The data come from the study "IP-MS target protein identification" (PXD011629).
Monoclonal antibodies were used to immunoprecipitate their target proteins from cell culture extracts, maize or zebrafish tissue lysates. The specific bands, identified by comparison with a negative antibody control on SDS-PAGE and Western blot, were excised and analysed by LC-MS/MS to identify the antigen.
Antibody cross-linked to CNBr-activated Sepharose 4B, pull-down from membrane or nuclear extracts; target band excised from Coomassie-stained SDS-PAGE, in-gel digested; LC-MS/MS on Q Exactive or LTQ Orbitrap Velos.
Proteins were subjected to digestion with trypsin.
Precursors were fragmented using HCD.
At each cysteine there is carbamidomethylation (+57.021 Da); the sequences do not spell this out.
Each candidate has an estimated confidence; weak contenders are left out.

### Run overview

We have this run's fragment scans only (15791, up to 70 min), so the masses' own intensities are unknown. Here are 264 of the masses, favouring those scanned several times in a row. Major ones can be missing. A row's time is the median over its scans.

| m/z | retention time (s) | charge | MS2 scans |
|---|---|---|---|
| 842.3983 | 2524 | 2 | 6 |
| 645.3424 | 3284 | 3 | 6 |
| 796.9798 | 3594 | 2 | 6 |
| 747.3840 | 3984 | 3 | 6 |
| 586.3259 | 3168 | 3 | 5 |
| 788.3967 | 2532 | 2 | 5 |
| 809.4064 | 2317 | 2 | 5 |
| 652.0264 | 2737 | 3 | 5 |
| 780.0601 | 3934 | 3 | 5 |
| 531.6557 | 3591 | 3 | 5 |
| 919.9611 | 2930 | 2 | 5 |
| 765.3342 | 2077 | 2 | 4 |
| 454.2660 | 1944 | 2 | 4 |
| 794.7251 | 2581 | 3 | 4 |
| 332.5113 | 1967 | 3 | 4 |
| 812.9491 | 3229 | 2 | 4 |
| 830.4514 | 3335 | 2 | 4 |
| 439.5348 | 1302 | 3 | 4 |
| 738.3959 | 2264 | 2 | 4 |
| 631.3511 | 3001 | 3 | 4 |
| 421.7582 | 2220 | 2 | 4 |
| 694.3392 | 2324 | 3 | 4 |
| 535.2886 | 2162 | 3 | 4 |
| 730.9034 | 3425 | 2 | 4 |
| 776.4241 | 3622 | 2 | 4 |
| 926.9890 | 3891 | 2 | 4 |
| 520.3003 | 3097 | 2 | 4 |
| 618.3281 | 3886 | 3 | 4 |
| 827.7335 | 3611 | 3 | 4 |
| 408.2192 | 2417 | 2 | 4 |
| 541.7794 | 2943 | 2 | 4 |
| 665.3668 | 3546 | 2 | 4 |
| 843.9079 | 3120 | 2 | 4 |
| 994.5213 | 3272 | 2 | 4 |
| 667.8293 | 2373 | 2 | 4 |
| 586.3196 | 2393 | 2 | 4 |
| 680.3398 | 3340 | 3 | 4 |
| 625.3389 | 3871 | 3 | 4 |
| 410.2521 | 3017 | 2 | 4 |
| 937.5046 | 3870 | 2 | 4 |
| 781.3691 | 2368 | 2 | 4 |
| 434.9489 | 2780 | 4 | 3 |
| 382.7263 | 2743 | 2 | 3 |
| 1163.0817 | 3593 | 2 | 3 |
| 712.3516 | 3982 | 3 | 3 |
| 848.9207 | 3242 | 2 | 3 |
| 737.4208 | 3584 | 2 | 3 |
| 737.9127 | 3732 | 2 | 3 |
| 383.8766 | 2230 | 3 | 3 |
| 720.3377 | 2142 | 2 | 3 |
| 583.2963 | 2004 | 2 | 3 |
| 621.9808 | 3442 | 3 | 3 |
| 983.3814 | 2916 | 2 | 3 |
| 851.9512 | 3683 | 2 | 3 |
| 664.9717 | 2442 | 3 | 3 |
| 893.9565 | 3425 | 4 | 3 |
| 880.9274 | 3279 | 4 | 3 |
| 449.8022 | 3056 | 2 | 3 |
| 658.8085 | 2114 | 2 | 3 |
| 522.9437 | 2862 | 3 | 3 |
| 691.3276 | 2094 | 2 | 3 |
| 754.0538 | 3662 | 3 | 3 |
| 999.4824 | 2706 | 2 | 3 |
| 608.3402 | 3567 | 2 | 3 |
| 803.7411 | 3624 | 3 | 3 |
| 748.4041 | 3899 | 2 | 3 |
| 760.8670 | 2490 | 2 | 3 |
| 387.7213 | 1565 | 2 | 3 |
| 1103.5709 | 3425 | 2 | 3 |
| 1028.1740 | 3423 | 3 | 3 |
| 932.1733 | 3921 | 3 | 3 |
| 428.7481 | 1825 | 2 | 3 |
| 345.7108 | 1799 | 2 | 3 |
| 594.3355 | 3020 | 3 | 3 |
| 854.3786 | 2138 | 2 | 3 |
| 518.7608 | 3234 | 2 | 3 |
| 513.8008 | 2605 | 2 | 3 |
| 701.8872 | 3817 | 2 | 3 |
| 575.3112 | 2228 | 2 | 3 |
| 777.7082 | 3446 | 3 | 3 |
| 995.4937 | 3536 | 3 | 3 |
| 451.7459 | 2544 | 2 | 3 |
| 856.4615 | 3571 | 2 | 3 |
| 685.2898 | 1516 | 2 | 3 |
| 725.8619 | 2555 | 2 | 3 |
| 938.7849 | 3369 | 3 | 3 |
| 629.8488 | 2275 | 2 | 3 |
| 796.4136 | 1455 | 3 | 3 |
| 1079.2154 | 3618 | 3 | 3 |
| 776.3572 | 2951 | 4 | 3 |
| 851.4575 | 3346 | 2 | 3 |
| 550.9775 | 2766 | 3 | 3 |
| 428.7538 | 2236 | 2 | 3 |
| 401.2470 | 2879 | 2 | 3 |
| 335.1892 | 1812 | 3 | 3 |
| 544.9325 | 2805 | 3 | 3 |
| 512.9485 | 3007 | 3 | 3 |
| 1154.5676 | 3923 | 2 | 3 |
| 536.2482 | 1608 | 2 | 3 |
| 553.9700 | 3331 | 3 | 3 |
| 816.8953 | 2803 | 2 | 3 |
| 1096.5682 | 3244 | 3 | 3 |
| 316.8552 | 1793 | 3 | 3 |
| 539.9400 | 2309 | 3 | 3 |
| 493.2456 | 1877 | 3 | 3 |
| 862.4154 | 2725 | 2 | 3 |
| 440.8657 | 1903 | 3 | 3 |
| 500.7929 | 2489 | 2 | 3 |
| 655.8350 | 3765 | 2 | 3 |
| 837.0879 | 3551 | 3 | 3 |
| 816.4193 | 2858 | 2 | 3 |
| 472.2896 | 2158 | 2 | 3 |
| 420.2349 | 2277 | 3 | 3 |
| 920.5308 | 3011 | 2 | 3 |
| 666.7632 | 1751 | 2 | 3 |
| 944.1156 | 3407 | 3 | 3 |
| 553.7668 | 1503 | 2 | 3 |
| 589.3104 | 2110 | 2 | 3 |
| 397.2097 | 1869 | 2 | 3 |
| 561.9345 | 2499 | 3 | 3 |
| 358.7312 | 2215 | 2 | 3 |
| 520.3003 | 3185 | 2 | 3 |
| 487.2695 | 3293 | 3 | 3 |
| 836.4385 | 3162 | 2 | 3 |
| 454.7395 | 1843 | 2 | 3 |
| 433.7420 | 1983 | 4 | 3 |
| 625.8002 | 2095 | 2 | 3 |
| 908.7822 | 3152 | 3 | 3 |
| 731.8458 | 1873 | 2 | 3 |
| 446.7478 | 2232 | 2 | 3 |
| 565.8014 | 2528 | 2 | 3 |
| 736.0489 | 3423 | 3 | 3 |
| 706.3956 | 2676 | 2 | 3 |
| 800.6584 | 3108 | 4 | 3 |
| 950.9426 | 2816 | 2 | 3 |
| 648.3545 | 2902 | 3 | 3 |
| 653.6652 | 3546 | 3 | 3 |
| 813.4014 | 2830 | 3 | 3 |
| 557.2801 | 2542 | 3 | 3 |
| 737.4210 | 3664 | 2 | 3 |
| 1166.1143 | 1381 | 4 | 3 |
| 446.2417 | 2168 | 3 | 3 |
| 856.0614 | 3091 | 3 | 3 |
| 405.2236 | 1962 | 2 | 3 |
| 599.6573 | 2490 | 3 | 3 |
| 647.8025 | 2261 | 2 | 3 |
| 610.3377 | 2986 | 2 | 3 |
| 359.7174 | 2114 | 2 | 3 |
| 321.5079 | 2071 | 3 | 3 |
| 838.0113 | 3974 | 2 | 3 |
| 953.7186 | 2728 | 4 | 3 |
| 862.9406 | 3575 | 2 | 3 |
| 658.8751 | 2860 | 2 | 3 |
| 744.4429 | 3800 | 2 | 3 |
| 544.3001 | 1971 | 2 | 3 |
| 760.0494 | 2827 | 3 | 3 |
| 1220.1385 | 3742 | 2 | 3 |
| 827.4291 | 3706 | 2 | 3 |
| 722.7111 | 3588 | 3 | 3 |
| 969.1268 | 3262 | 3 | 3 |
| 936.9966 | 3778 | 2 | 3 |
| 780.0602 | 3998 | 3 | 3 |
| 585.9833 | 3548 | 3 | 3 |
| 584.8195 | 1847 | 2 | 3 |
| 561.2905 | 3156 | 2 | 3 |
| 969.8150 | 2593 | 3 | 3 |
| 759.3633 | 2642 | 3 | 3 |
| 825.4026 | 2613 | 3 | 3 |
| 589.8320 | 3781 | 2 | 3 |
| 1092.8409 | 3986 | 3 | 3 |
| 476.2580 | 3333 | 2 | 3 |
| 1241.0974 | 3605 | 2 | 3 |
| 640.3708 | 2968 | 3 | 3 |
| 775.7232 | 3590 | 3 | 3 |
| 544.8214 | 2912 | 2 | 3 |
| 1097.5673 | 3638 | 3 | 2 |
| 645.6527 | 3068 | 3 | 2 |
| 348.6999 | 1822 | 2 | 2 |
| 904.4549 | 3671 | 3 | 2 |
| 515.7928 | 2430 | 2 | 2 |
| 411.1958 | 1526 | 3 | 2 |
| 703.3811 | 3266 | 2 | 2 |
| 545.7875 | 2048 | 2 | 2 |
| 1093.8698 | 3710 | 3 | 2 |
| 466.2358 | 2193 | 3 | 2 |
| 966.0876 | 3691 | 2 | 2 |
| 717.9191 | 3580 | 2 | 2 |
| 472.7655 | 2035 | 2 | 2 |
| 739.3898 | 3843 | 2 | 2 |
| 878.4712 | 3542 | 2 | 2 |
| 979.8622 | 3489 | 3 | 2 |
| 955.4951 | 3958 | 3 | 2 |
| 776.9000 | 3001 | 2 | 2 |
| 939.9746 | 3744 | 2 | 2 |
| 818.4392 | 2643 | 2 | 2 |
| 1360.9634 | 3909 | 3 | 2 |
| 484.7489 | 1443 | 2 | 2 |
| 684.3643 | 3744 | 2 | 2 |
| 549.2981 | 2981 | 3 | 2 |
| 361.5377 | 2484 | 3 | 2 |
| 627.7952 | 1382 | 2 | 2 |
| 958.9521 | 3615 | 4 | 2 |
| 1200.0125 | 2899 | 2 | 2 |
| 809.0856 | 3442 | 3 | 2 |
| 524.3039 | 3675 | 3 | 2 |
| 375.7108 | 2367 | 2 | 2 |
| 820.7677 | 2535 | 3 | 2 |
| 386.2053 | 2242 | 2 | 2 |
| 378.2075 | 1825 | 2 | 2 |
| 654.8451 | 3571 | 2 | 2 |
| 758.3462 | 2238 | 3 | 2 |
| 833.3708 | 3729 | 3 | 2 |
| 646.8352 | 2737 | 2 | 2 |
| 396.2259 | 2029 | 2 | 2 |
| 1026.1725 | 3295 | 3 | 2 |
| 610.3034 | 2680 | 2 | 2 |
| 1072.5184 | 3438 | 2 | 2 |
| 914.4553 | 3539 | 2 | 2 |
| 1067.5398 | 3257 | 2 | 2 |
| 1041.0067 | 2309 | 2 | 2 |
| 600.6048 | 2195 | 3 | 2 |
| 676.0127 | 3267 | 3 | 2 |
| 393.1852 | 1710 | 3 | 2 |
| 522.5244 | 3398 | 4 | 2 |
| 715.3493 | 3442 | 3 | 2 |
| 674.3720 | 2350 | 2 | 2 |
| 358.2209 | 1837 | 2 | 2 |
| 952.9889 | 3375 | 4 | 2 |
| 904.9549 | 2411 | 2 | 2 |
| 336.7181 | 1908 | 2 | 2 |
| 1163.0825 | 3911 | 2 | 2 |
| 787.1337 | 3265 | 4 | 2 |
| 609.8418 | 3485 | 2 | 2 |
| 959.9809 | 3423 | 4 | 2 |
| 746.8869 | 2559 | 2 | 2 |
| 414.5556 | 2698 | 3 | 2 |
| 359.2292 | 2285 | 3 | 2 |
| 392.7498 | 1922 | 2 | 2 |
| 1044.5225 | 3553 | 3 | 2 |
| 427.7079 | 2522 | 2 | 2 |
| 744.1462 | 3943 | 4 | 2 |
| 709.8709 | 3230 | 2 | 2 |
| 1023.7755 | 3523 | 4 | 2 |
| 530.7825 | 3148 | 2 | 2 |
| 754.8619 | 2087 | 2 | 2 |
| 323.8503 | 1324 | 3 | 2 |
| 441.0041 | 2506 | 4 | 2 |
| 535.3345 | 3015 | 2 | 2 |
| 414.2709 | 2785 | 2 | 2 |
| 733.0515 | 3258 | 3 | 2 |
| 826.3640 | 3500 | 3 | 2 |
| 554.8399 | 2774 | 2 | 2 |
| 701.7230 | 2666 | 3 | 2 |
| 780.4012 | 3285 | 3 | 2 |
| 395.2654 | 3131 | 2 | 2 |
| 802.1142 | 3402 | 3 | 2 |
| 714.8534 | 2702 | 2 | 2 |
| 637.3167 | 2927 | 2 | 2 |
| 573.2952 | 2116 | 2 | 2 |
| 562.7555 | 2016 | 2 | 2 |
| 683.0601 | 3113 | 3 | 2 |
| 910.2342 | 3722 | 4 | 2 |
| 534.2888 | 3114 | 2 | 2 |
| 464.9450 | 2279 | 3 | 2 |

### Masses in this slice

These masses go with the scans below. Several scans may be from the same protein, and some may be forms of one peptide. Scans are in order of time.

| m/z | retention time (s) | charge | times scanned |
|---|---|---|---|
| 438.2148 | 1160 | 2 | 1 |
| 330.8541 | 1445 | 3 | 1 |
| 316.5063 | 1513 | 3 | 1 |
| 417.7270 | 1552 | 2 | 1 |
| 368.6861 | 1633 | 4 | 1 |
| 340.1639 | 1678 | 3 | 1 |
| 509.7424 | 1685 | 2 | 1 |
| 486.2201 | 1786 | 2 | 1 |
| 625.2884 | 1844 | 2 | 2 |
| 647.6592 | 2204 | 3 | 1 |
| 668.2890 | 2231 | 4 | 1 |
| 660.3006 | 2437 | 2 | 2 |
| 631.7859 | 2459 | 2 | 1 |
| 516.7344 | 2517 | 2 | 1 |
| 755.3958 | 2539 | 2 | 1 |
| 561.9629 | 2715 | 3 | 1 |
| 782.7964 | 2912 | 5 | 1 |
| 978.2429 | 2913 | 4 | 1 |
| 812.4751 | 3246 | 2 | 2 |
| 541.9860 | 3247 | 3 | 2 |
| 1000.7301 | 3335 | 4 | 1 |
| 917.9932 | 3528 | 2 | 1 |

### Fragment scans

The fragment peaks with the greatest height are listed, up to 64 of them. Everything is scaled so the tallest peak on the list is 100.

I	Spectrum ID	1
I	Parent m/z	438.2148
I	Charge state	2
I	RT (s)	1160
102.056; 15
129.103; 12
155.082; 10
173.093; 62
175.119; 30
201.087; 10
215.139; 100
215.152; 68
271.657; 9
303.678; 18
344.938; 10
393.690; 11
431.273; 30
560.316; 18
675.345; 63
Matched peaks: 102.06 (immonium E), 173.09 (a2), 175.12 (y1), 201.09 (b2), 271.66 (y4-H2O(2+)), 393.69 (y6-H2O(2+)), 431.27 (y3), 560.32 (y4), 675.35 (y5)
Call: AEDEKQR
Assignment confidence: 85%
Protein: Heat shock cognate 71 kDa protein (HSPA8, P11142, Homo sapiens)

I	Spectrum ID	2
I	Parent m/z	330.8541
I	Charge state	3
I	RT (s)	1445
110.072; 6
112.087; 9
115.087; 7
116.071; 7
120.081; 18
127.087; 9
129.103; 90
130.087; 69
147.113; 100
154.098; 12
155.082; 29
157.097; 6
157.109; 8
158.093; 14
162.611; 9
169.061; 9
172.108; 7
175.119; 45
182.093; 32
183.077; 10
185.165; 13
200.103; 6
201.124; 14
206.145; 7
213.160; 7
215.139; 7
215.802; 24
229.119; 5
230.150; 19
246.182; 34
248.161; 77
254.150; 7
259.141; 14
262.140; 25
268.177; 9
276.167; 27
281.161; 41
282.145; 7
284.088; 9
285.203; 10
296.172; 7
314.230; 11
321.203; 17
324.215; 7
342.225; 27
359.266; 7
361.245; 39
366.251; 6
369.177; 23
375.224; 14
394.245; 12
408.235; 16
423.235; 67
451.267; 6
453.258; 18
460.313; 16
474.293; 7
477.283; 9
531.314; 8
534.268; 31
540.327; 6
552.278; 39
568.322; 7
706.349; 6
Matched peaks: 112.09 (immonium R-NH3), 120.08 (immonium F), 157.11 (y1-H2O), 158.09 (y1-NH3), 162.61 (b3-H2O(2+)), 175.12 (y1), 259.14 (y2-NH3), 268.18 (b2-NH3), 276.17 (y2), 285.20 (b2), 314.23 (a3), 324.22 (b3-H2O), 342.23 (b3), 423.24 (y3), 534.27 (y4-H2O), 540.33 (a5), 552.28 (y4), 568.32 (b5), 706.35 (y6)
Call: RKGPEFTR
Assignment confidence: 99%
Protein: Regulation of nuclear pre-mRNA domain-containing protein 1B (RPRD1B, Q9NQG5, Homo sapiens)

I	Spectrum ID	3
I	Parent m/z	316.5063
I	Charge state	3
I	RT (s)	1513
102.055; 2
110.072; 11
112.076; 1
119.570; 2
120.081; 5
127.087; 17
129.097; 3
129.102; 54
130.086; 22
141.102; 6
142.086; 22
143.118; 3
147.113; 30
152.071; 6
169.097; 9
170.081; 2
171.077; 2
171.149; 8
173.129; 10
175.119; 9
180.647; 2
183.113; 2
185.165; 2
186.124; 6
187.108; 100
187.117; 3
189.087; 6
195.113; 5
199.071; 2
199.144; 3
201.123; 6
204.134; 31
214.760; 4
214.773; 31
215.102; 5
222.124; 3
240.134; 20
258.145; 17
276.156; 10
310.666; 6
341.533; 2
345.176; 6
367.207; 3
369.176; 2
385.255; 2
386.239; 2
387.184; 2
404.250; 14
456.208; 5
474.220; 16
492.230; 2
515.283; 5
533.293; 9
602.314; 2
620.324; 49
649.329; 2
Matched peaks: 102.06 (immonium E), 129.10 (y1-H2O), 130.09 (y1-NH3), 147.11 (y1), 173.13 (internal LS-CO), 183.11 (internal LS-H2O), 187.11 (a2), 201.12 (internal LS), 215.10 (b2), 258.15 (y2-H2O), 276.16 (y2), 310.67 (y5(2+)), 345.18 (internal SEK), 367.21 (y6(2+)), 369.18 (internal EKE-H2O), 386.24 (y3-H2O), 387.18 (internal EKE), 404.25 (y3), 474.22 (internal SEKE), 515.28 (y4-H2O), 533.29 (y4), 602.31 (y5-H2O), 620.32 (y5)
Call: DVLSEKEK
Assignment confidence: 99%
Protein: Regulation of nuclear pre-mRNA domain-containing protein 1B (RPRD1B, Q9NQG5, Homo sapiens)

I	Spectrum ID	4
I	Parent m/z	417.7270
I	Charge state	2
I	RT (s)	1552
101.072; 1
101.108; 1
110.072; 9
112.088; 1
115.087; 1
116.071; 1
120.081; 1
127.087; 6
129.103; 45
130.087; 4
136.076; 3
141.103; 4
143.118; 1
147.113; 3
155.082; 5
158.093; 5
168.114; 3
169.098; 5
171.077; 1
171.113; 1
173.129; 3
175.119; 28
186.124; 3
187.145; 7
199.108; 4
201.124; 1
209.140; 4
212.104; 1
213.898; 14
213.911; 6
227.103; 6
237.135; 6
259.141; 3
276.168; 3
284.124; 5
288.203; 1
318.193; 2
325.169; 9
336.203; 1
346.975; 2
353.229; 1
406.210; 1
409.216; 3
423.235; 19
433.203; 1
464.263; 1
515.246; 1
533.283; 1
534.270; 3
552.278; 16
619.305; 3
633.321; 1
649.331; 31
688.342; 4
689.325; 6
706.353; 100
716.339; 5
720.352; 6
Relative to scan 2, this peptide measures about 156.10 Da lighter. Recurring here: that scan's y1, y2, y3, y4 and y6. Moved by the same mass: that scan's b3 to 186.12 (b2 here).
Matched peaks: 101.11 (a1), 112.09 (immonium R-NH3), 120.08 (immonium F), 127.09 (internal GP-CO), 155.08 (internal GP), 158.09 (y1-NH3), 168.11 (b2-H2O), 169.10 (b2-NH3), 175.12 (y1), 186.12 (b2), 199.11 (internal PE-CO), 227.10 (internal PE), 259.14 (y2-NH3), 276.17 (y2), 284.12 (internal GPE), 325.17 (y5(2+)), 406.21 (y3-NH3), 409.22 (precursor-NH3(2+)), 423.24 (y3), 534.27 (y4-H2O), 552.28 (y4), 649.33 (y5), 688.34 (y6-H2O), 689.33 (y6-NH3), 706.35 (y6)
Call: KGPEFTR
Assignment confidence: 99%
Protein: Regulation of nuclear pre-mRNA domain-containing protein 1B (RPRD1B, Q9NQG5, Homo sapiens)

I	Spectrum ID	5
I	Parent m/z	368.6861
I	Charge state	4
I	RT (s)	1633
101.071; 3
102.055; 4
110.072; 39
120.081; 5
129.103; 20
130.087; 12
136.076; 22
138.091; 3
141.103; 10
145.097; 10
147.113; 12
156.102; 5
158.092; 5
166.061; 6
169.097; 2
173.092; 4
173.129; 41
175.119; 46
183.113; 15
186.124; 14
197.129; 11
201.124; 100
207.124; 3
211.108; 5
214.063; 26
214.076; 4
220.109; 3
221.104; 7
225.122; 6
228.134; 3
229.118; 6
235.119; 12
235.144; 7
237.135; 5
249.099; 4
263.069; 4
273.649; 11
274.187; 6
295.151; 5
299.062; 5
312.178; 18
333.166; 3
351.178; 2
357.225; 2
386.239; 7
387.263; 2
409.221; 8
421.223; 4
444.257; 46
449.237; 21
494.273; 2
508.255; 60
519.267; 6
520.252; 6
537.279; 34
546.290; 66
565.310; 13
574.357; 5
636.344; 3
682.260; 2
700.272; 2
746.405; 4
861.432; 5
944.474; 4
Matched peaks: 110.07 (immonium H), 158.09 (y1-NH3), 175.12 (y1), 211.11 (b2-NH3), 225.12 (y3(2+)), 228.13 (b2), 273.65 (y4(2+)), 295.15 (y2-NH3), 312.18 (y2), 351.18 (internal NVH), 449.24 (y3), 546.29 (y4), 746.41 (y6), 861.43 (y7), 944.47 (y8-CH4SO)
Call: LNVHM(+15.99)DSIPHHR
Assignment confidence: 99%
Protein: Thioredoxin reductase-like selenoprotein T (SELENOT, P62341, Homo sapiens)

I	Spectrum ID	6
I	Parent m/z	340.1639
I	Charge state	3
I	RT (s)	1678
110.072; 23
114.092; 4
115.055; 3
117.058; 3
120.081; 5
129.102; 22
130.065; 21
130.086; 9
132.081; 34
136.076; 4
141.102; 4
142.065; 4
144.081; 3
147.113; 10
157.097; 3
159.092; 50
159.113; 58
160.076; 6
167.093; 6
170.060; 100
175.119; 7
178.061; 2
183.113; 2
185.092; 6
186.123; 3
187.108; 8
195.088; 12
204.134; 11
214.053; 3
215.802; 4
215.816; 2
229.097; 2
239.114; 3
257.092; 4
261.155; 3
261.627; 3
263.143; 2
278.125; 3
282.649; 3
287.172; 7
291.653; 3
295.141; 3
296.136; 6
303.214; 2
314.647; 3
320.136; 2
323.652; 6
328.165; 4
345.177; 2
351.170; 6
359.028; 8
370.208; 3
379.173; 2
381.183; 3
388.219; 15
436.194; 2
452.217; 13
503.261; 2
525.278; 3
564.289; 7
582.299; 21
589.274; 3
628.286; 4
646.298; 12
Matched peaks: 110.07 (immonium H), 129.10 (y1-H2O), 130.09 (y1-NH3), 147.11 (y1), 159.09 (immonium W), 186.12 (y2-H2O), 187.11 (y2-NH3), 204.13 (y2), 263.14 (y5-CH4SO(2+)), 278.13 (internal GHT-H2O), 287.17 (y3-CH4SO), 291.65 (y6-CH4SO(2+)), 295.14 (y5(2+)), 296.14 (internal GHT), 314.65 (y6-H2O(2+)), 323.65 (y6(2+)), 351.17 (y3), 388.22 (y4-CH4SO), 452.22 (y4), 525.28 (y5-CH4SO), 582.30 (y6-CH4SO), 589.27 (y5), 628.29 (y6-H2O), 646.30 (y6)
Call: WSVGHTM(+15.99)GK
Assignment confidence: 99%
Protein: Ubiquinol-cytochrome c reductase complex assembly factor 4 (UQCC4, Q4G0I0, Homo sapiens)

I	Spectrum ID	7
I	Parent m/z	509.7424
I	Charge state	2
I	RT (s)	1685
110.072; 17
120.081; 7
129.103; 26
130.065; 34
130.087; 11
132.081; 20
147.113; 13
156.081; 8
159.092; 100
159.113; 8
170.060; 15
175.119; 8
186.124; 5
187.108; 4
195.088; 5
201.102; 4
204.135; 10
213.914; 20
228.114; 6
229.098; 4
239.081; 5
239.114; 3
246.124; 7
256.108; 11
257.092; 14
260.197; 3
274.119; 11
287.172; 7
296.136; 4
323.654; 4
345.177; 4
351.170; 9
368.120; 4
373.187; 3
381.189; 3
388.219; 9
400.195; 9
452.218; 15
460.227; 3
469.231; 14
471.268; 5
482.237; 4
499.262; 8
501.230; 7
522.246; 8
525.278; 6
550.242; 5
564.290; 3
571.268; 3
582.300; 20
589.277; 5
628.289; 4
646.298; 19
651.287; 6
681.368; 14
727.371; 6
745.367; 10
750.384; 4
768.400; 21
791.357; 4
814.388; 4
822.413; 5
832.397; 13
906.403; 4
Same neutral mass as scan 6, at another charge and at about the same time. Recurring here: scan 6's y1, y2, y3, y4, y5, y6 and y6(2+).
Matched peaks: 110.07 (immonium H), 129.10 (y1-H2O), 130.09 (y1-NH3), 147.11 (y1), 159.09 (immonium W), 186.12 (y2-H2O), 187.11 (y2-NH3), 195.09 (internal GH), 204.14 (y2), 239.11 (internal HT), 246.12 (a2), 256.11 (b2-H2O), 274.12 (b2), 287.17 (y3-CH4SO), 296.14 (internal GHT), 323.65 (y6(2+)), 351.17 (y3), 373.19 (b3), 381.19 (internal SVGH), 388.22 (y4-CH4SO), 452.22 (y4), 501.23 (precursor-NH3(2+)), 525.28 (y5-CH4SO), 571.27 (y5-H2O), 582.30 (y6-CH4SO), 589.28 (y5), 628.29 (y6-H2O), 646.30 (y6), 681.37 (y7-CH4SO), 745.37 (y7), 768.40 (y8-CH4SO), 814.39 (y8-H2O), 832.40 (y8)
Call: WSVGHTM(+15.99)GK
Assignment confidence: 99%
Protein: Ubiquinol-cytochrome c reductase complex assembly factor 4 (UQCC4, Q4G0I0, Homo sapiens)

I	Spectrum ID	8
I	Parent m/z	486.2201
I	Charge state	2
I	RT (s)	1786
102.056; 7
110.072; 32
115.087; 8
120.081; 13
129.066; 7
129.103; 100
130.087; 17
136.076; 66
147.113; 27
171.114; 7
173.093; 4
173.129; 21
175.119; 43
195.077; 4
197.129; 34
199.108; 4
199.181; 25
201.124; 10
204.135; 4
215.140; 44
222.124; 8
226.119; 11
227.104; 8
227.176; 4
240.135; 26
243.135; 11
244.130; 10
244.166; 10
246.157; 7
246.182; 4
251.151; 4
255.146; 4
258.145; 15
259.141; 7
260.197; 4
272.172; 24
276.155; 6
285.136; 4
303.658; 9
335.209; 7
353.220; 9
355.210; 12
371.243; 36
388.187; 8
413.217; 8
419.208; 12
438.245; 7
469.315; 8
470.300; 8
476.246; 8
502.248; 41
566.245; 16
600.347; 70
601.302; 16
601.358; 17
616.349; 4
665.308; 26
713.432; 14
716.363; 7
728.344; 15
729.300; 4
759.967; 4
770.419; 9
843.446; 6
Matched peaks: 102.06 (a1), 136.08 (immonium Y), 175.12 (y1), 215.14 (a2), 243.14 (b2), 255.15 (y2-NH3), 272.17 (y2), 355.21 (y3-CH4SO), 388.19 (b3-H2O), 419.21 (y3), 502.25 (y4-CH4SO), 566.25 (y4), 665.31 (y5-CH4SO)
Call: ELYM(+15.99)M(+15.99)PR
Assignment confidence: 99%
Protein: Surfeit locus protein 1 (SURF1, Q15526, Homo sapiens)

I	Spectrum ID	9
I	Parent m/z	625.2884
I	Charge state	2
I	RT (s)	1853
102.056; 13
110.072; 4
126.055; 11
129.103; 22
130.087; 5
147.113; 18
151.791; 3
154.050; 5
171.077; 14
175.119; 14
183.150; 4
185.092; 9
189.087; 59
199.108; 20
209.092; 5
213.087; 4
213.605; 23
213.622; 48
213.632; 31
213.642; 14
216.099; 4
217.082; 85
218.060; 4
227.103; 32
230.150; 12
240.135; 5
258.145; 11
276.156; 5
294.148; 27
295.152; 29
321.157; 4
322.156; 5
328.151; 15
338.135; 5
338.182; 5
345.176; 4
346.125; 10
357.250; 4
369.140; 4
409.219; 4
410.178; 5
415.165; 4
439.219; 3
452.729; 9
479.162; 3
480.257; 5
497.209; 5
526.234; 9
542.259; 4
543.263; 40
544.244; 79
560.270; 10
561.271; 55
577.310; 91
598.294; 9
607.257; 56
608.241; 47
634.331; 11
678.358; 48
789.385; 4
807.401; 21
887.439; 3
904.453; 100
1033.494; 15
Matched peaks: 102.06 (immonium E), 175.12 (y1), 189.09 (a2), 217.08 (b2), 240.14 (internal PAA), 321.16 (y2-NH3), 328.15 (internal PET), 338.18 (y2), 346.13 (b3), 409.22 (y3), 452.73 (y8(2+)), 480.26 (y4), 577.31 (y5), 678.36 (y6), 789.39 (y7-H2O), 807.40 (y7), 904.45 (y8), 1033.49 (y9)
Call: SEEPETPAAYR
Assignment confidence: 99%
Protein: Ubiquinol-cytochrome c reductase complex assembly factor 4 (UQCC4, Q4G0I0, Homo sapiens)

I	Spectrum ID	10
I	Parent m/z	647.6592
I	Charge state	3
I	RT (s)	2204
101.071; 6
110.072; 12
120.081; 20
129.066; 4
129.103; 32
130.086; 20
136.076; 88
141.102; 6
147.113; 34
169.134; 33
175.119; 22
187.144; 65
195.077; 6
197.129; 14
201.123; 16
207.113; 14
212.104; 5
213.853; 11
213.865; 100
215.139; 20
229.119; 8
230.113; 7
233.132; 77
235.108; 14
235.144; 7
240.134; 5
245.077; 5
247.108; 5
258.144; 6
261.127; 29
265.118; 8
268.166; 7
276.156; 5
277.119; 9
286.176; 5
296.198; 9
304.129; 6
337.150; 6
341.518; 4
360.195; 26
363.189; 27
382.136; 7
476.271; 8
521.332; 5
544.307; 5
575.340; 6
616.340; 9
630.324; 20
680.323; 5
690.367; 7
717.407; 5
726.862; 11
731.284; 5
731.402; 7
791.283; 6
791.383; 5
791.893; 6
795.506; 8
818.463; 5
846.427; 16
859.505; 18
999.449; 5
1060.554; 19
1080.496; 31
Matched peaks: 101.07 (immonium Q), 129.10 (y1-H2O), 130.09 (y1-NH3), 136.08 (immonium Y), 147.11 (y1), 197.13 (b2-CH4SO), 233.13 (a2), 258.14 (y2-H2O), 261.13 (b2), 276.16 (y2), 296.20 (b3-CH4SO), 360.20 (b3), 363.19 (y3), 476.27 (y4), 575.34 (y5), 690.37 (y6), 818.46 (y7), 1060.55 (y9)
Call: M(+15.99)LVEYTQNQKDVLSEK
Assignment confidence: 99%
Protein: Regulation of nuclear pre-mRNA domain-containing protein 1B (RPRD1B, Q9NQG5, Homo sapiens)

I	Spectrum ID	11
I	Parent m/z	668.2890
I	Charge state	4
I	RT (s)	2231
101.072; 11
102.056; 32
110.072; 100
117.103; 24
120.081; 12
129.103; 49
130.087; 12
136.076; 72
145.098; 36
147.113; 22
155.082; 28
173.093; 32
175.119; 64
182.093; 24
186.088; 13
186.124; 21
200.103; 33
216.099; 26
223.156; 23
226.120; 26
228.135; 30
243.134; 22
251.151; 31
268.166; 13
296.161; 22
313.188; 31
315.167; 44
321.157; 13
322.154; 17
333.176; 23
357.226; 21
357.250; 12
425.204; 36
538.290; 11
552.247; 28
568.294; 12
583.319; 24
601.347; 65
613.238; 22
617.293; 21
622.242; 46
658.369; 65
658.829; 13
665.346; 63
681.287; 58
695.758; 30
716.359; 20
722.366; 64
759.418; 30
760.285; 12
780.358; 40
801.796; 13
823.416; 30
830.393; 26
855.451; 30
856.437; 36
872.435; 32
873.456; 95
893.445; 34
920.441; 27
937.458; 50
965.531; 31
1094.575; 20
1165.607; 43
Matched peaks: 101.07 (immonium Q), 102.06 (immonium E), 110.07 (immonium H), 120.08 (immonium F), 136.08 (immonium Y), 175.12 (y1), 228.14 (b2), 322.15 (y2), 333.18 (y5(2+)), 357.23 (y3-CH4SO), 568.29 (y4), 601.35 (y5-CH4SO), 613.24 (b11-H2O(2+)), 622.24 (b11(2+)), 658.37 (y6-CH4SO), 665.35 (y5), 695.76 (b12(2+)), 722.37 (y6), 759.42 (y7-CH4SO), 760.29 (b13(2+)), 801.80 (b14-H2O(2+)), 823.42 (y7), 873.46 (y8-CH4SO), 937.46 (y8)
Call: VQHCHYCGGSGM(+15.99)ETINTGPFVM(+15.99)R
Assignment confidence: 99%
Protein: DnaJ homolog subfamily A member 3, mitochondrial (DNAJA3, Q96EY1, Homo sapiens)

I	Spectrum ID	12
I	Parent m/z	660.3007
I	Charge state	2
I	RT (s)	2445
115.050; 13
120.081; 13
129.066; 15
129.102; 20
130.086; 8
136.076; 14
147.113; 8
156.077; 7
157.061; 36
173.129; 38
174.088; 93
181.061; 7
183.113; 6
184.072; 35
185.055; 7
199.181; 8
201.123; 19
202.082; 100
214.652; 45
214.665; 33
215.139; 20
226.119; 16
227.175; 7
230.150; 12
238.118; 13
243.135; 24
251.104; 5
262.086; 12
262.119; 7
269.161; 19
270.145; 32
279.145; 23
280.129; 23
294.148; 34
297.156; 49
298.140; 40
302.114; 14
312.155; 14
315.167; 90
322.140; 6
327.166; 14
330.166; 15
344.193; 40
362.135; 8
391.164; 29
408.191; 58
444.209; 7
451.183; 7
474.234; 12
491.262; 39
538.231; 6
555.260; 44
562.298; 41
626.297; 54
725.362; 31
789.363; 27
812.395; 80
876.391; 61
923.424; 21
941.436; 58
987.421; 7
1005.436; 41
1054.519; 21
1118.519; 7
Matched peaks: 120.08 (immonium F), 129.10 (y1-H2O), 130.09 (y1-NH3), 136.08 (immonium Y), 147.11 (y1), 173.13 (internal SL-CO), 174.09 (a2), 183.11 (internal SL-H2O), 184.07 (b2-H2O), 185.06 (b2-NH3), 201.12 (internal SL), 202.08 (b2), 215.14 (internal LE-CO), 230.15 (y2-CH4SO), 243.14 (internal LE), 251.10 (internal SY), 262.09 (internal NM(+15.99)), 262.12 (internal FN), 294.15 (y2), 297.16 (b3-H2O), 298.14 (b3-NH3), 312.16 (internal SLE-H2O), 315.17 (b3), 322.14 (internal SYA), 330.17 (internal SLE), 344.19 (y3-CH4SO), 391.16 (y3-NH3), 408.19 (y3), 444.21 (b4), 451.18 (internal ESYA), 491.26 (y4-CH4SO), 538.23 (y4-NH3), 555.26 (y4), 562.30 (y5-CH4SO), 626.30 (y5), 725.36 (y6-CH4SO), 789.36 (y6), 812.40 (y7-CH4SO), 876.39 (y7), 941.44 (y8-CH4SO), 987.42 (y8-H2O), 1005.44 (y8), 1054.52 (y9-CH4SO), 1118.52 (y9)
Call: NSLESYAFNM(+15.99)K
Assignment confidence: 99%
Protein: Heat shock cognate 71 kDa protein (HSPA8, P11142, Homo sapiens)

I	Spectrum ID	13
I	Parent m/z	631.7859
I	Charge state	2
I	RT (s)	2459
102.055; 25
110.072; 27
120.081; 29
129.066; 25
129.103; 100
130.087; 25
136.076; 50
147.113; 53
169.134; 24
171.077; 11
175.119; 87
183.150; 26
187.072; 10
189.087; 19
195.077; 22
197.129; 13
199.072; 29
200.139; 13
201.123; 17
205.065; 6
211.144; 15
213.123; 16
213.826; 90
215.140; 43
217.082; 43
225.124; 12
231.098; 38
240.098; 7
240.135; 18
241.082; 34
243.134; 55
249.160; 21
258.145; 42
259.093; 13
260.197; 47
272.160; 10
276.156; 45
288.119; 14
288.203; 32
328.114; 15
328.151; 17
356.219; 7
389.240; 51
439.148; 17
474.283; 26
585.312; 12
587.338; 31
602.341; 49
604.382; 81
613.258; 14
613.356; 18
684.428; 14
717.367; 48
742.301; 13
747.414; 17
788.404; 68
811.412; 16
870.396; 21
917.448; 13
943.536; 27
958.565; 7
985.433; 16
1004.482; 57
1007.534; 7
Matched peaks: 102.06 (a1), 175.12 (y1), 231.10 (a2), 241.08 (b2-H2O), 259.09 (b2), 288.12 (internal SEA), 288.20 (y2), 328.11 (b3-H2O), 474.28 (y3), 585.31 (y4-NH3), 602.34 (y4), 717.37 (y5), 788.40 (y6), 917.45 (y7), 1004.48 (y8)
Call: EESEADQWLR
Assignment confidence: 99%
Protein: Ubiquinol-cytochrome c reductase complex assembly factor 4 (UQCC4, Q4G0I0, Homo sapiens)

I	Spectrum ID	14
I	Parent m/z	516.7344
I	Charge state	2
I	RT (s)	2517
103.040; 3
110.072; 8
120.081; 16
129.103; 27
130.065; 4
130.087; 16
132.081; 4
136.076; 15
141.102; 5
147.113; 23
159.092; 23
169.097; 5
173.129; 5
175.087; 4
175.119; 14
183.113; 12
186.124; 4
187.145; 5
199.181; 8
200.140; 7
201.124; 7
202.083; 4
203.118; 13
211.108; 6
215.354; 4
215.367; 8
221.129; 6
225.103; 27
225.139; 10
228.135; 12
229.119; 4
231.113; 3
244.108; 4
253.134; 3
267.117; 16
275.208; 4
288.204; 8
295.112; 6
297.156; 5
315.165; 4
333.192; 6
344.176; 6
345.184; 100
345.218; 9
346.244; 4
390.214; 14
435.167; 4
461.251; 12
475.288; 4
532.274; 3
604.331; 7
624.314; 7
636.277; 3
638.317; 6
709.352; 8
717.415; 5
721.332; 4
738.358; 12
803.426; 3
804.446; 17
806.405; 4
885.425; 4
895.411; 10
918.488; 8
Matched peaks: 120.08 (immonium F), 129.10 (y1-H2O), 130.09 (y1-NH3), 136.08 (immonium Y), 147.11 (y1), 159.09 (immonium W), 231.11 (b2-CH4SO), 267.12 (a2), 295.11 (b2), 333.19 (y2), 390.21 (y3), 461.25 (y4), 624.31 (y5), 636.28 (b6-CH4SO), 721.33 (y6-NH3), 738.36 (y6), 885.43 (y7)
Call: M(+15.99)FNYAGWK
Assignment confidence: 99%
Protein: Ceramide synthase 2 (CERS2, Q96G23, Homo sapiens)

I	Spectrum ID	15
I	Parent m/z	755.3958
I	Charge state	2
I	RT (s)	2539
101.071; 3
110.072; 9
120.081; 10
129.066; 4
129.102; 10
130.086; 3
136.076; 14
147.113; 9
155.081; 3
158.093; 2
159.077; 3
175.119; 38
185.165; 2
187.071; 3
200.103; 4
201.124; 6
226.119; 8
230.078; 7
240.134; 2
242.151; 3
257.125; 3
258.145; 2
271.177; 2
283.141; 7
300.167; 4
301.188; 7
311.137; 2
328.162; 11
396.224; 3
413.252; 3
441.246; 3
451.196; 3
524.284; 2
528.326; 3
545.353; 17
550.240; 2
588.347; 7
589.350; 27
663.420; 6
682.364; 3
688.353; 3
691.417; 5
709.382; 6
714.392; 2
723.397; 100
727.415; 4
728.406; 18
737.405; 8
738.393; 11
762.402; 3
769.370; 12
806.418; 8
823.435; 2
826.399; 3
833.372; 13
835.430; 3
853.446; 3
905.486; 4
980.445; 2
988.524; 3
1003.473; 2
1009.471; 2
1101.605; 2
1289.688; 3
Matched peaks: 101.07 (a2), 129.07 (b2), 136.08 (immonium Y), 158.09 (y1-NH3), 175.12 (y1), 200.10 (b3), 242.15 (internal GAL), 257.13 (b4), 300.17 (a5), 328.16 (b5), 413.25 (a6), 441.25 (b6), 524.28 (b7-CH4SO), 528.33 (y4-NH3), 545.35 (y4), 682.36 (y12-H2O(2+)), 723.40 (precursor-CH4SO(2+)), 806.42 (y6-NH3), 823.44 (y6), 905.49 (y7-NH3)
Call: GAAGALM(+15.99)VYDITRR
Assignment confidence: 99%
Protein: Ras-related protein Rab-14 (RAB14, P61106, Homo sapiens)

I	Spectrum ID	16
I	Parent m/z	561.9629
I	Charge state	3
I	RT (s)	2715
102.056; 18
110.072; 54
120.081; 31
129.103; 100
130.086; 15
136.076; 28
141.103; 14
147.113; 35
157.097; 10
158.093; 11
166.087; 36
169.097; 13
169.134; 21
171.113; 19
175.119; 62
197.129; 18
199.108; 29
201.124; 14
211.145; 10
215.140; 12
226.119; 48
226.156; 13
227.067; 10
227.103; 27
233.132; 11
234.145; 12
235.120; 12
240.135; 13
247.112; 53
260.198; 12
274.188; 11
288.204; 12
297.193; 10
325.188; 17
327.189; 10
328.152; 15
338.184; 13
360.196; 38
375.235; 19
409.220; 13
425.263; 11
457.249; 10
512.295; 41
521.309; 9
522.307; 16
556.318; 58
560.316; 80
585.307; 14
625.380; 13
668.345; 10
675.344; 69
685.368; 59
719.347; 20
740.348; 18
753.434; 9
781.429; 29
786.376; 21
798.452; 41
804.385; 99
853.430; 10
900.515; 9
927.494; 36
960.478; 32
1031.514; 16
Matched peaks: 102.06 (immonium E), 158.09 (y1-NH3), 175.12 (y1), 226.12 (internal PAG), 247.11 (b2), 274.19 (y2), 325.19 (internal VPAG), 360.20 (b3), 375.24 (y3), 457.25 (b4), 521.31 (internal PVPAGV), 556.32 (b5), 560.32 (y5), 675.34 (y6), 753.43 (a8), 781.43 (b8), 786.38 (y7-H2O), 804.39 (y7), 960.48 (y9), 1031.51 (y10)
Call: VM(+15.99)IPVPAGVEDGQTVR
Assignment confidence: 99%
Protein: DnaJ homolog subfamily A member 3, mitochondrial (DNAJA3, Q96EY1, Homo sapiens)

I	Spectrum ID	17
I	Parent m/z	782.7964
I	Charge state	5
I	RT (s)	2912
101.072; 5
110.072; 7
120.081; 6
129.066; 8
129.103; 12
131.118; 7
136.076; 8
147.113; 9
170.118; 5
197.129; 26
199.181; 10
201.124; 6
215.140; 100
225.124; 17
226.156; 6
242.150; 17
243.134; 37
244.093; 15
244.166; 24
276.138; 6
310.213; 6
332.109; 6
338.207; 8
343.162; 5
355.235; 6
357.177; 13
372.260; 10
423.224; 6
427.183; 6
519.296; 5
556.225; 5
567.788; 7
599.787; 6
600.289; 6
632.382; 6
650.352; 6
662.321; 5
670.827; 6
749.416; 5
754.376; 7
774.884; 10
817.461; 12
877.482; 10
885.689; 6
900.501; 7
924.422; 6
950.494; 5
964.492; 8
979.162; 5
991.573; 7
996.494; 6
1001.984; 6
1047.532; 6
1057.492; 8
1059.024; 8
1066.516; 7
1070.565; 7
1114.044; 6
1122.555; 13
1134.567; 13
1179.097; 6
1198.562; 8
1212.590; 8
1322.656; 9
Matched peaks: 101.07 (immonium Q), 110.07 (immonium H), 129.10 (y1-H2O), 147.11 (y1), 215.14 (a2), 225.12 (b2-H2O), 226.16 (y2-H2O), 243.13 (b2), 244.17 (y2), 338.21 (b3-H2O), 343.16 (internal QDV), 355.24 (y3-NH3), 357.18 (internal IQD), 372.26 (y3), 519.30 (y4), 567.79 (y10-CH4SO(2+)), 599.79 (y10(2+)), 600.29 (y10(2+) iso1), 632.38 (y5), 817.46 (y7), 1047.53 (y9-CH4SO), 1134.57 (y10-CH4SO), 1198.56 (y10)
Call: EIIQDVTLHDLDVANARPQGGQDILSM(+31.99)MGQLM(+15.99)KPK
Assignment confidence: 20%
Lower-ranked matches: EIIQDVTLHDLDVANARPQGGQDILSMM(+31.99)GQLM(+15.99)KPK [20%]
Protein: RuvB-like 1 (RUVBL1, Q9Y265, Homo sapiens), if the peptide is right

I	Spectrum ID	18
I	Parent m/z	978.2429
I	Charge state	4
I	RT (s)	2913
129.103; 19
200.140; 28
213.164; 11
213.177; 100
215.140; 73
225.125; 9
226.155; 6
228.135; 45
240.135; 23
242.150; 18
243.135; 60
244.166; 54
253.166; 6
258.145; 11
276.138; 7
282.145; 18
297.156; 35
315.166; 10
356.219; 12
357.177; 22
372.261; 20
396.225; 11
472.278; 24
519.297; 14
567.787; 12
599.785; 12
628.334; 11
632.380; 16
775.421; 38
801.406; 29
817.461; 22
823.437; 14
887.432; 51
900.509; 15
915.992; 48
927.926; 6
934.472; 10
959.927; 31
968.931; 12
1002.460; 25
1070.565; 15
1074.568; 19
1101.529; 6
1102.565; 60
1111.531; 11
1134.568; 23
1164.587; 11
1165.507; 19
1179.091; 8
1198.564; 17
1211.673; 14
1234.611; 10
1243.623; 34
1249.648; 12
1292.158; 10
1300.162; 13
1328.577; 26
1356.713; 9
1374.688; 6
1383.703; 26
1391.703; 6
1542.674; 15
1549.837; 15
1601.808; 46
Matched peaks: 129.10 (y1-H2O), 215.14 (a2), 225.13 (b2-H2O), 226.16 (y2-H2O), 243.14 (b2), 244.17 (y2), 356.22 (b3), 357.18 (internal IQD), 372.26 (y3), 519.30 (y4), 567.79 (y10-CH4SO(2+)), 599.79 (y10(2+)), 632.38 (y5), 817.46 (y7), 1111.53 (y9), 1134.57 (y10-CH4SO), 1164.59 (b10), 1198.56 (y10), 1234.61 (b23-H2O(2+)), 1243.62 (b23(2+)), 1300.16 (b24(2+)), 1356.71 (b25(2+)), 1374.69 (b12-H2O), 1391.70 (b26-NH3(2+))
Call: EIIQDVTLHDLDVANARPQGGQDILSMM(+31.99)GQLM(+15.99)KPK
Assignment confidence: 20%
Lower-ranked matches: EIIQDVTLHDLDVANARPQGGQDILSM(+31.99)MGQLM(+15.99)KPK [20%]
Protein: RuvB-like 1 (RUVBL1, Q9Y265, Homo sapiens), if the peptide is right

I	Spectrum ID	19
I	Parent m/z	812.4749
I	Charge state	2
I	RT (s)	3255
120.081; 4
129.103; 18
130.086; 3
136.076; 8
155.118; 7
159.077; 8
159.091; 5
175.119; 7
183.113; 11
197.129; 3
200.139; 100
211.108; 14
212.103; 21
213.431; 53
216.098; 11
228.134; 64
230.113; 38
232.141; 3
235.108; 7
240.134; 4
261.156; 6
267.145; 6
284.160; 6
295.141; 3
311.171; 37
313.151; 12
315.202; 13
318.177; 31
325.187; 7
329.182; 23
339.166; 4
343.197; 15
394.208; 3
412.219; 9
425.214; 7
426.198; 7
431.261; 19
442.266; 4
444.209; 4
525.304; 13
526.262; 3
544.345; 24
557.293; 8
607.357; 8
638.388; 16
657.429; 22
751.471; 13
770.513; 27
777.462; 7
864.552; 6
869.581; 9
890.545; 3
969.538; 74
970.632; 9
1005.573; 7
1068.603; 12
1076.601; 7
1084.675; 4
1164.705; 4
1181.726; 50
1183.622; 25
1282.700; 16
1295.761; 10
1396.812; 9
Matched peaks: 129.10 (y1-H2O), 130.09 (y1-NH3), 200.14 (a2), 211.11 (b2-NH3), 212.10 (internal NP), 216.10 (internal TN), 228.13 (b2), 261.16 (y2), 295.14 (internal TNP-H2O), 311.17 (b3-H2O), 313.15 (internal TNP), 318.18 (y3), 329.18 (b3), 412.22 (internal PNTV), 425.21 (b4-H2O), 426.20 (b4-NH3), 431.26 (y4), 525.30 (internal PNTVI), 544.35 (y5), 638.39 (internal PNTVII), 657.43 (y6), 770.51 (y7), 869.58 (y8), 970.63 (y9), 1084.68 (y10), 1164.71 (y11-NH3), 1181.73 (y11), 1295.76 (y12), 1396.81 (y13)
Call: NLTNPNTVIILIGNK
Assignment confidence: 99%
Protein: Ras-related protein Rab-14 (RAB14, P61106, Homo sapiens)
Probable co-eluting peptide: TGAIVDVPVGEELLGR/2 at m/z 812.95, with 159.08 (b2), 175.12 (y1), 230.11 (b3), 232.14 (y2), 343.20 (b4), 442.27 (b5), 557.29 (b6), 969.54 (y9), 1068.60 (y10), 1282.70 (y12)

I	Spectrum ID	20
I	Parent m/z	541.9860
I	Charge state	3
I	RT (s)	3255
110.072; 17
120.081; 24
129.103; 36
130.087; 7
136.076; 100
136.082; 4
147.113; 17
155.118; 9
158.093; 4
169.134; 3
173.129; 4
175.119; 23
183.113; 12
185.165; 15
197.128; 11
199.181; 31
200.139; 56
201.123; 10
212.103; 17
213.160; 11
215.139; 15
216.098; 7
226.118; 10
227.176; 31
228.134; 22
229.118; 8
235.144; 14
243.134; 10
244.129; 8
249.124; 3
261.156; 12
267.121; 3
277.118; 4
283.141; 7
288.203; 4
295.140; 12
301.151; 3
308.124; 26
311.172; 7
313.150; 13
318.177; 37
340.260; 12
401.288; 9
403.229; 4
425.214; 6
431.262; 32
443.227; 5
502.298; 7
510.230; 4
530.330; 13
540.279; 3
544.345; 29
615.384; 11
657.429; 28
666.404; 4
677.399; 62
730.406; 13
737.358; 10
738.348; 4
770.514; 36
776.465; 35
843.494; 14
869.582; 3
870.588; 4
Same neutral mass as scan 19, in a different charge state and at about the same time. The peaks in common include that scan's b2, y2, y3, y4, y5, y6, y7 and y8.
Matched peaks: 129.10 (y1-H2O), 130.09 (y1-NH3), 147.11 (y1), 200.14 (a2), 228.13 (b2), 244.13 (y2-NH3), 261.16 (y2), 295.14 (internal TNP-H2O), 301.15 (y3-NH3), 311.17 (b3-H2O), 313.15 (internal TNP), 318.18 (y3), 340.26 (internal IIL), 425.21 (b4-H2O), 431.26 (y4), 443.23 (b4), 540.28 (b5), 544.35 (y5), 657.43 (y6), 737.36 (b7-H2O), 738.35 (b7-NH3), 770.51 (y7), 869.58 (y8), 870.59 (y8 iso1)
Call: NLTNPNTVIILIGNK
Assignment confidence: 99%
Protein: Ras-related protein Rab-14 (RAB14, P61106, Homo sapiens)

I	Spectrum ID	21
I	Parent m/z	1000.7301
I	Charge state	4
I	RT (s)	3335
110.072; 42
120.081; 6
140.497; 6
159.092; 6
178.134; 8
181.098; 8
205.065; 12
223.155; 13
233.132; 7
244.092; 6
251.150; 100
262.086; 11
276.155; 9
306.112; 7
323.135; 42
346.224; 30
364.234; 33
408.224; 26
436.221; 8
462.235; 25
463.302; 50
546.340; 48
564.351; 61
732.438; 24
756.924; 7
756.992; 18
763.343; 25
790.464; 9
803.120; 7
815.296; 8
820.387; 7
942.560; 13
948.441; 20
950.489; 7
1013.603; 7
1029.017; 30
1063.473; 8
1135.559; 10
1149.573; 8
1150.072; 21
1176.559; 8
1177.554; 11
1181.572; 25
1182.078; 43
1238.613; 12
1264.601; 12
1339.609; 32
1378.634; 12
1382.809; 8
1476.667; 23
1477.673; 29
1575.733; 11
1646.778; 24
Matched peaks: 110.07 (immonium H), 159.09 (immonium W), 205.07 (internal GM(+15.99)), 223.16 (a2), 251.15 (b2), 276.16 (y2), 306.11 (internal GM(+15.99)T), 346.22 (b3-H2O), 364.23 (b3), 462.24 (y3), 463.30 (b4), 546.34 (b5-H2O), 564.35 (b5), 820.39 (y6), 1150.07 (y20-CH4SO(2+)), 1177.55 (y9), 1182.08 (y20(2+)), 1238.61 (y21(2+)), 1477.67 (y11)
Call: HLIVTPSGCGEQNMIGM(+15.99)TPTVIAVHYLDETEQWEK
Assignment confidence: 85%
Protein: Complement C3 (C3, P01024, Homo sapiens)

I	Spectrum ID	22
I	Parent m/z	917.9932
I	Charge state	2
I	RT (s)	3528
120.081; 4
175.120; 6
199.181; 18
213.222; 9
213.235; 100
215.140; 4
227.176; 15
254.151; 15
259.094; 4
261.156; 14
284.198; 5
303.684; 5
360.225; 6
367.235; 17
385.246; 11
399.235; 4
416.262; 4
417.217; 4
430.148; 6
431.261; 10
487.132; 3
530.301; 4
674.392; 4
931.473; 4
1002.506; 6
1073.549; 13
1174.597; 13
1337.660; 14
Matched peaks: 199.18 (a2), 215.14 (internal TI), 227.18 (b2), 259.09 (internal EE), 261.16 (y3), 284.20 (b3), 360.23 (y4), 367.24 (b4-H2O), 385.25 (b4), 431.26 (y5), 931.47 (y9), 1002.51 (y10), 1073.55 (y11), 1174.60 (y12), 1337.66 (y13)
Call: LLGTIYTAAEEIEAVGGK
Assignment confidence: 99%
Protein: Hydroxysteroid dehydrogenase-like protein 2 (HSDL2, Q6YN16, Homo sapiens)

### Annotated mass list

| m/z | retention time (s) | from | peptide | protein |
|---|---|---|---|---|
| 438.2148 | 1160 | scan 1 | AEDEKQR | HSPA8 |
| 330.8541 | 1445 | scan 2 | RKGPEFTR | RPRD1B |
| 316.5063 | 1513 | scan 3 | DVLSEKEK | RPRD1B |
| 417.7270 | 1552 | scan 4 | KGPEFTR | RPRD1B |
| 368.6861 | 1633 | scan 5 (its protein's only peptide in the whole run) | LNVHM(+15.99)DSIPHHR | SELENOT (rests on one peptide) |
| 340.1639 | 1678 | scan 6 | WSVGHTM(+15.99)GK | UQCC4 |
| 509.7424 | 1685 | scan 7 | WSVGHTM(+15.99)GK | UQCC4 |
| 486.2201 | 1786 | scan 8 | ELYM(+15.99)M(+15.99)PR | SURF1 |
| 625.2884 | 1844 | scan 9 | SEEPETPAAYR | UQCC4 |
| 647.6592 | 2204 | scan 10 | M(+15.99)LVEYTQNQKDVLSEK | RPRD1B |
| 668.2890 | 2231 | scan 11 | VQHCHYCGGSGM(+15.99)ETINTGPFVM(+15.99)R | DNAJA3 |
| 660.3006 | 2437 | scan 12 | NSLESYAFNM(+15.99)K | HSPA8 |
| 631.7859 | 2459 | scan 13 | EESEADQWLR | UQCC4 |
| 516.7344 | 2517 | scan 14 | M(+15.99)FNYAGWK | CERS2 |
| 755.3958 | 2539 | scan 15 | GAAGALM(+15.99)VYDITRR | RAB14 |
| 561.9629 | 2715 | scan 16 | VM(+15.99)IPVPAGVEDGQTVR | DNAJA3 |
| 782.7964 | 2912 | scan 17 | EIIQDVTLHDLDVANARPQGGQDILSM(+31.99)MGQLM(+15.99)KPK (only a guess) | RUVBL1, if the peptide is right |
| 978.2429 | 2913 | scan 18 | EIIQDVTLHDLDVANARPQGGQDILSMM(+31.99)GQLM(+15.99)KPK (only a guess) | RUVBL1, if the peptide is right |
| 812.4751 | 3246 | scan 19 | NLTNPNTVIILIGNK | RAB14 |
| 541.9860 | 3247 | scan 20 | NLTNPNTVIILIGNK | RAB14 |
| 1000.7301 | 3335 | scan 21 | HLIVTPSGCGEQNMIGM(+15.99)TPTVIAVHYLDETEQWEK | C3 |
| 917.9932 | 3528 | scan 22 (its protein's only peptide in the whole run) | LLGTIYTAAEEIEAVGGK | HSDL2 (rests on one peptide) |

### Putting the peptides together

- Scans 1 and 12: 2 peptides of Heat shock cognate 71 kDa protein (HSPA8, P11142, Homo sapiens). These scans cover residues 527-533 and 540-550 of its 646 residues.
- Scans 2, 3, 4 and 10: 4 peptides of Regulation of nuclear pre-mRNA domain-containing protein 1B (RPRD1B, Q9NQG5, Homo sapiens). These scans cover residues 72-79 and 257-274 of its 326 residues.
- Scans 6, 7, 9 and 13: 3 peptides of Ubiquinol-cytochrome c reductase complex assembly factor 4 (UQCC4, Q4G0I0, Homo sapiens). These scans cover residues 62-70, 97-106 and 119-129 of its 132 residues.
- Scans 11 and 16: 2 peptides of DnaJ homolog subfamily A member 3, mitochondrial (DNAJA3, Q96EY1, Homo sapiens). These scans cover residues 250-272 and 304-319 of its 480 residues.
- Scans 15, 19 and 20: 2 peptides of Ras-related protein Rab-14 (RAB14, P61106, Homo sapiens). These scans cover residues 83-96 and 111-125 of its 215 residues.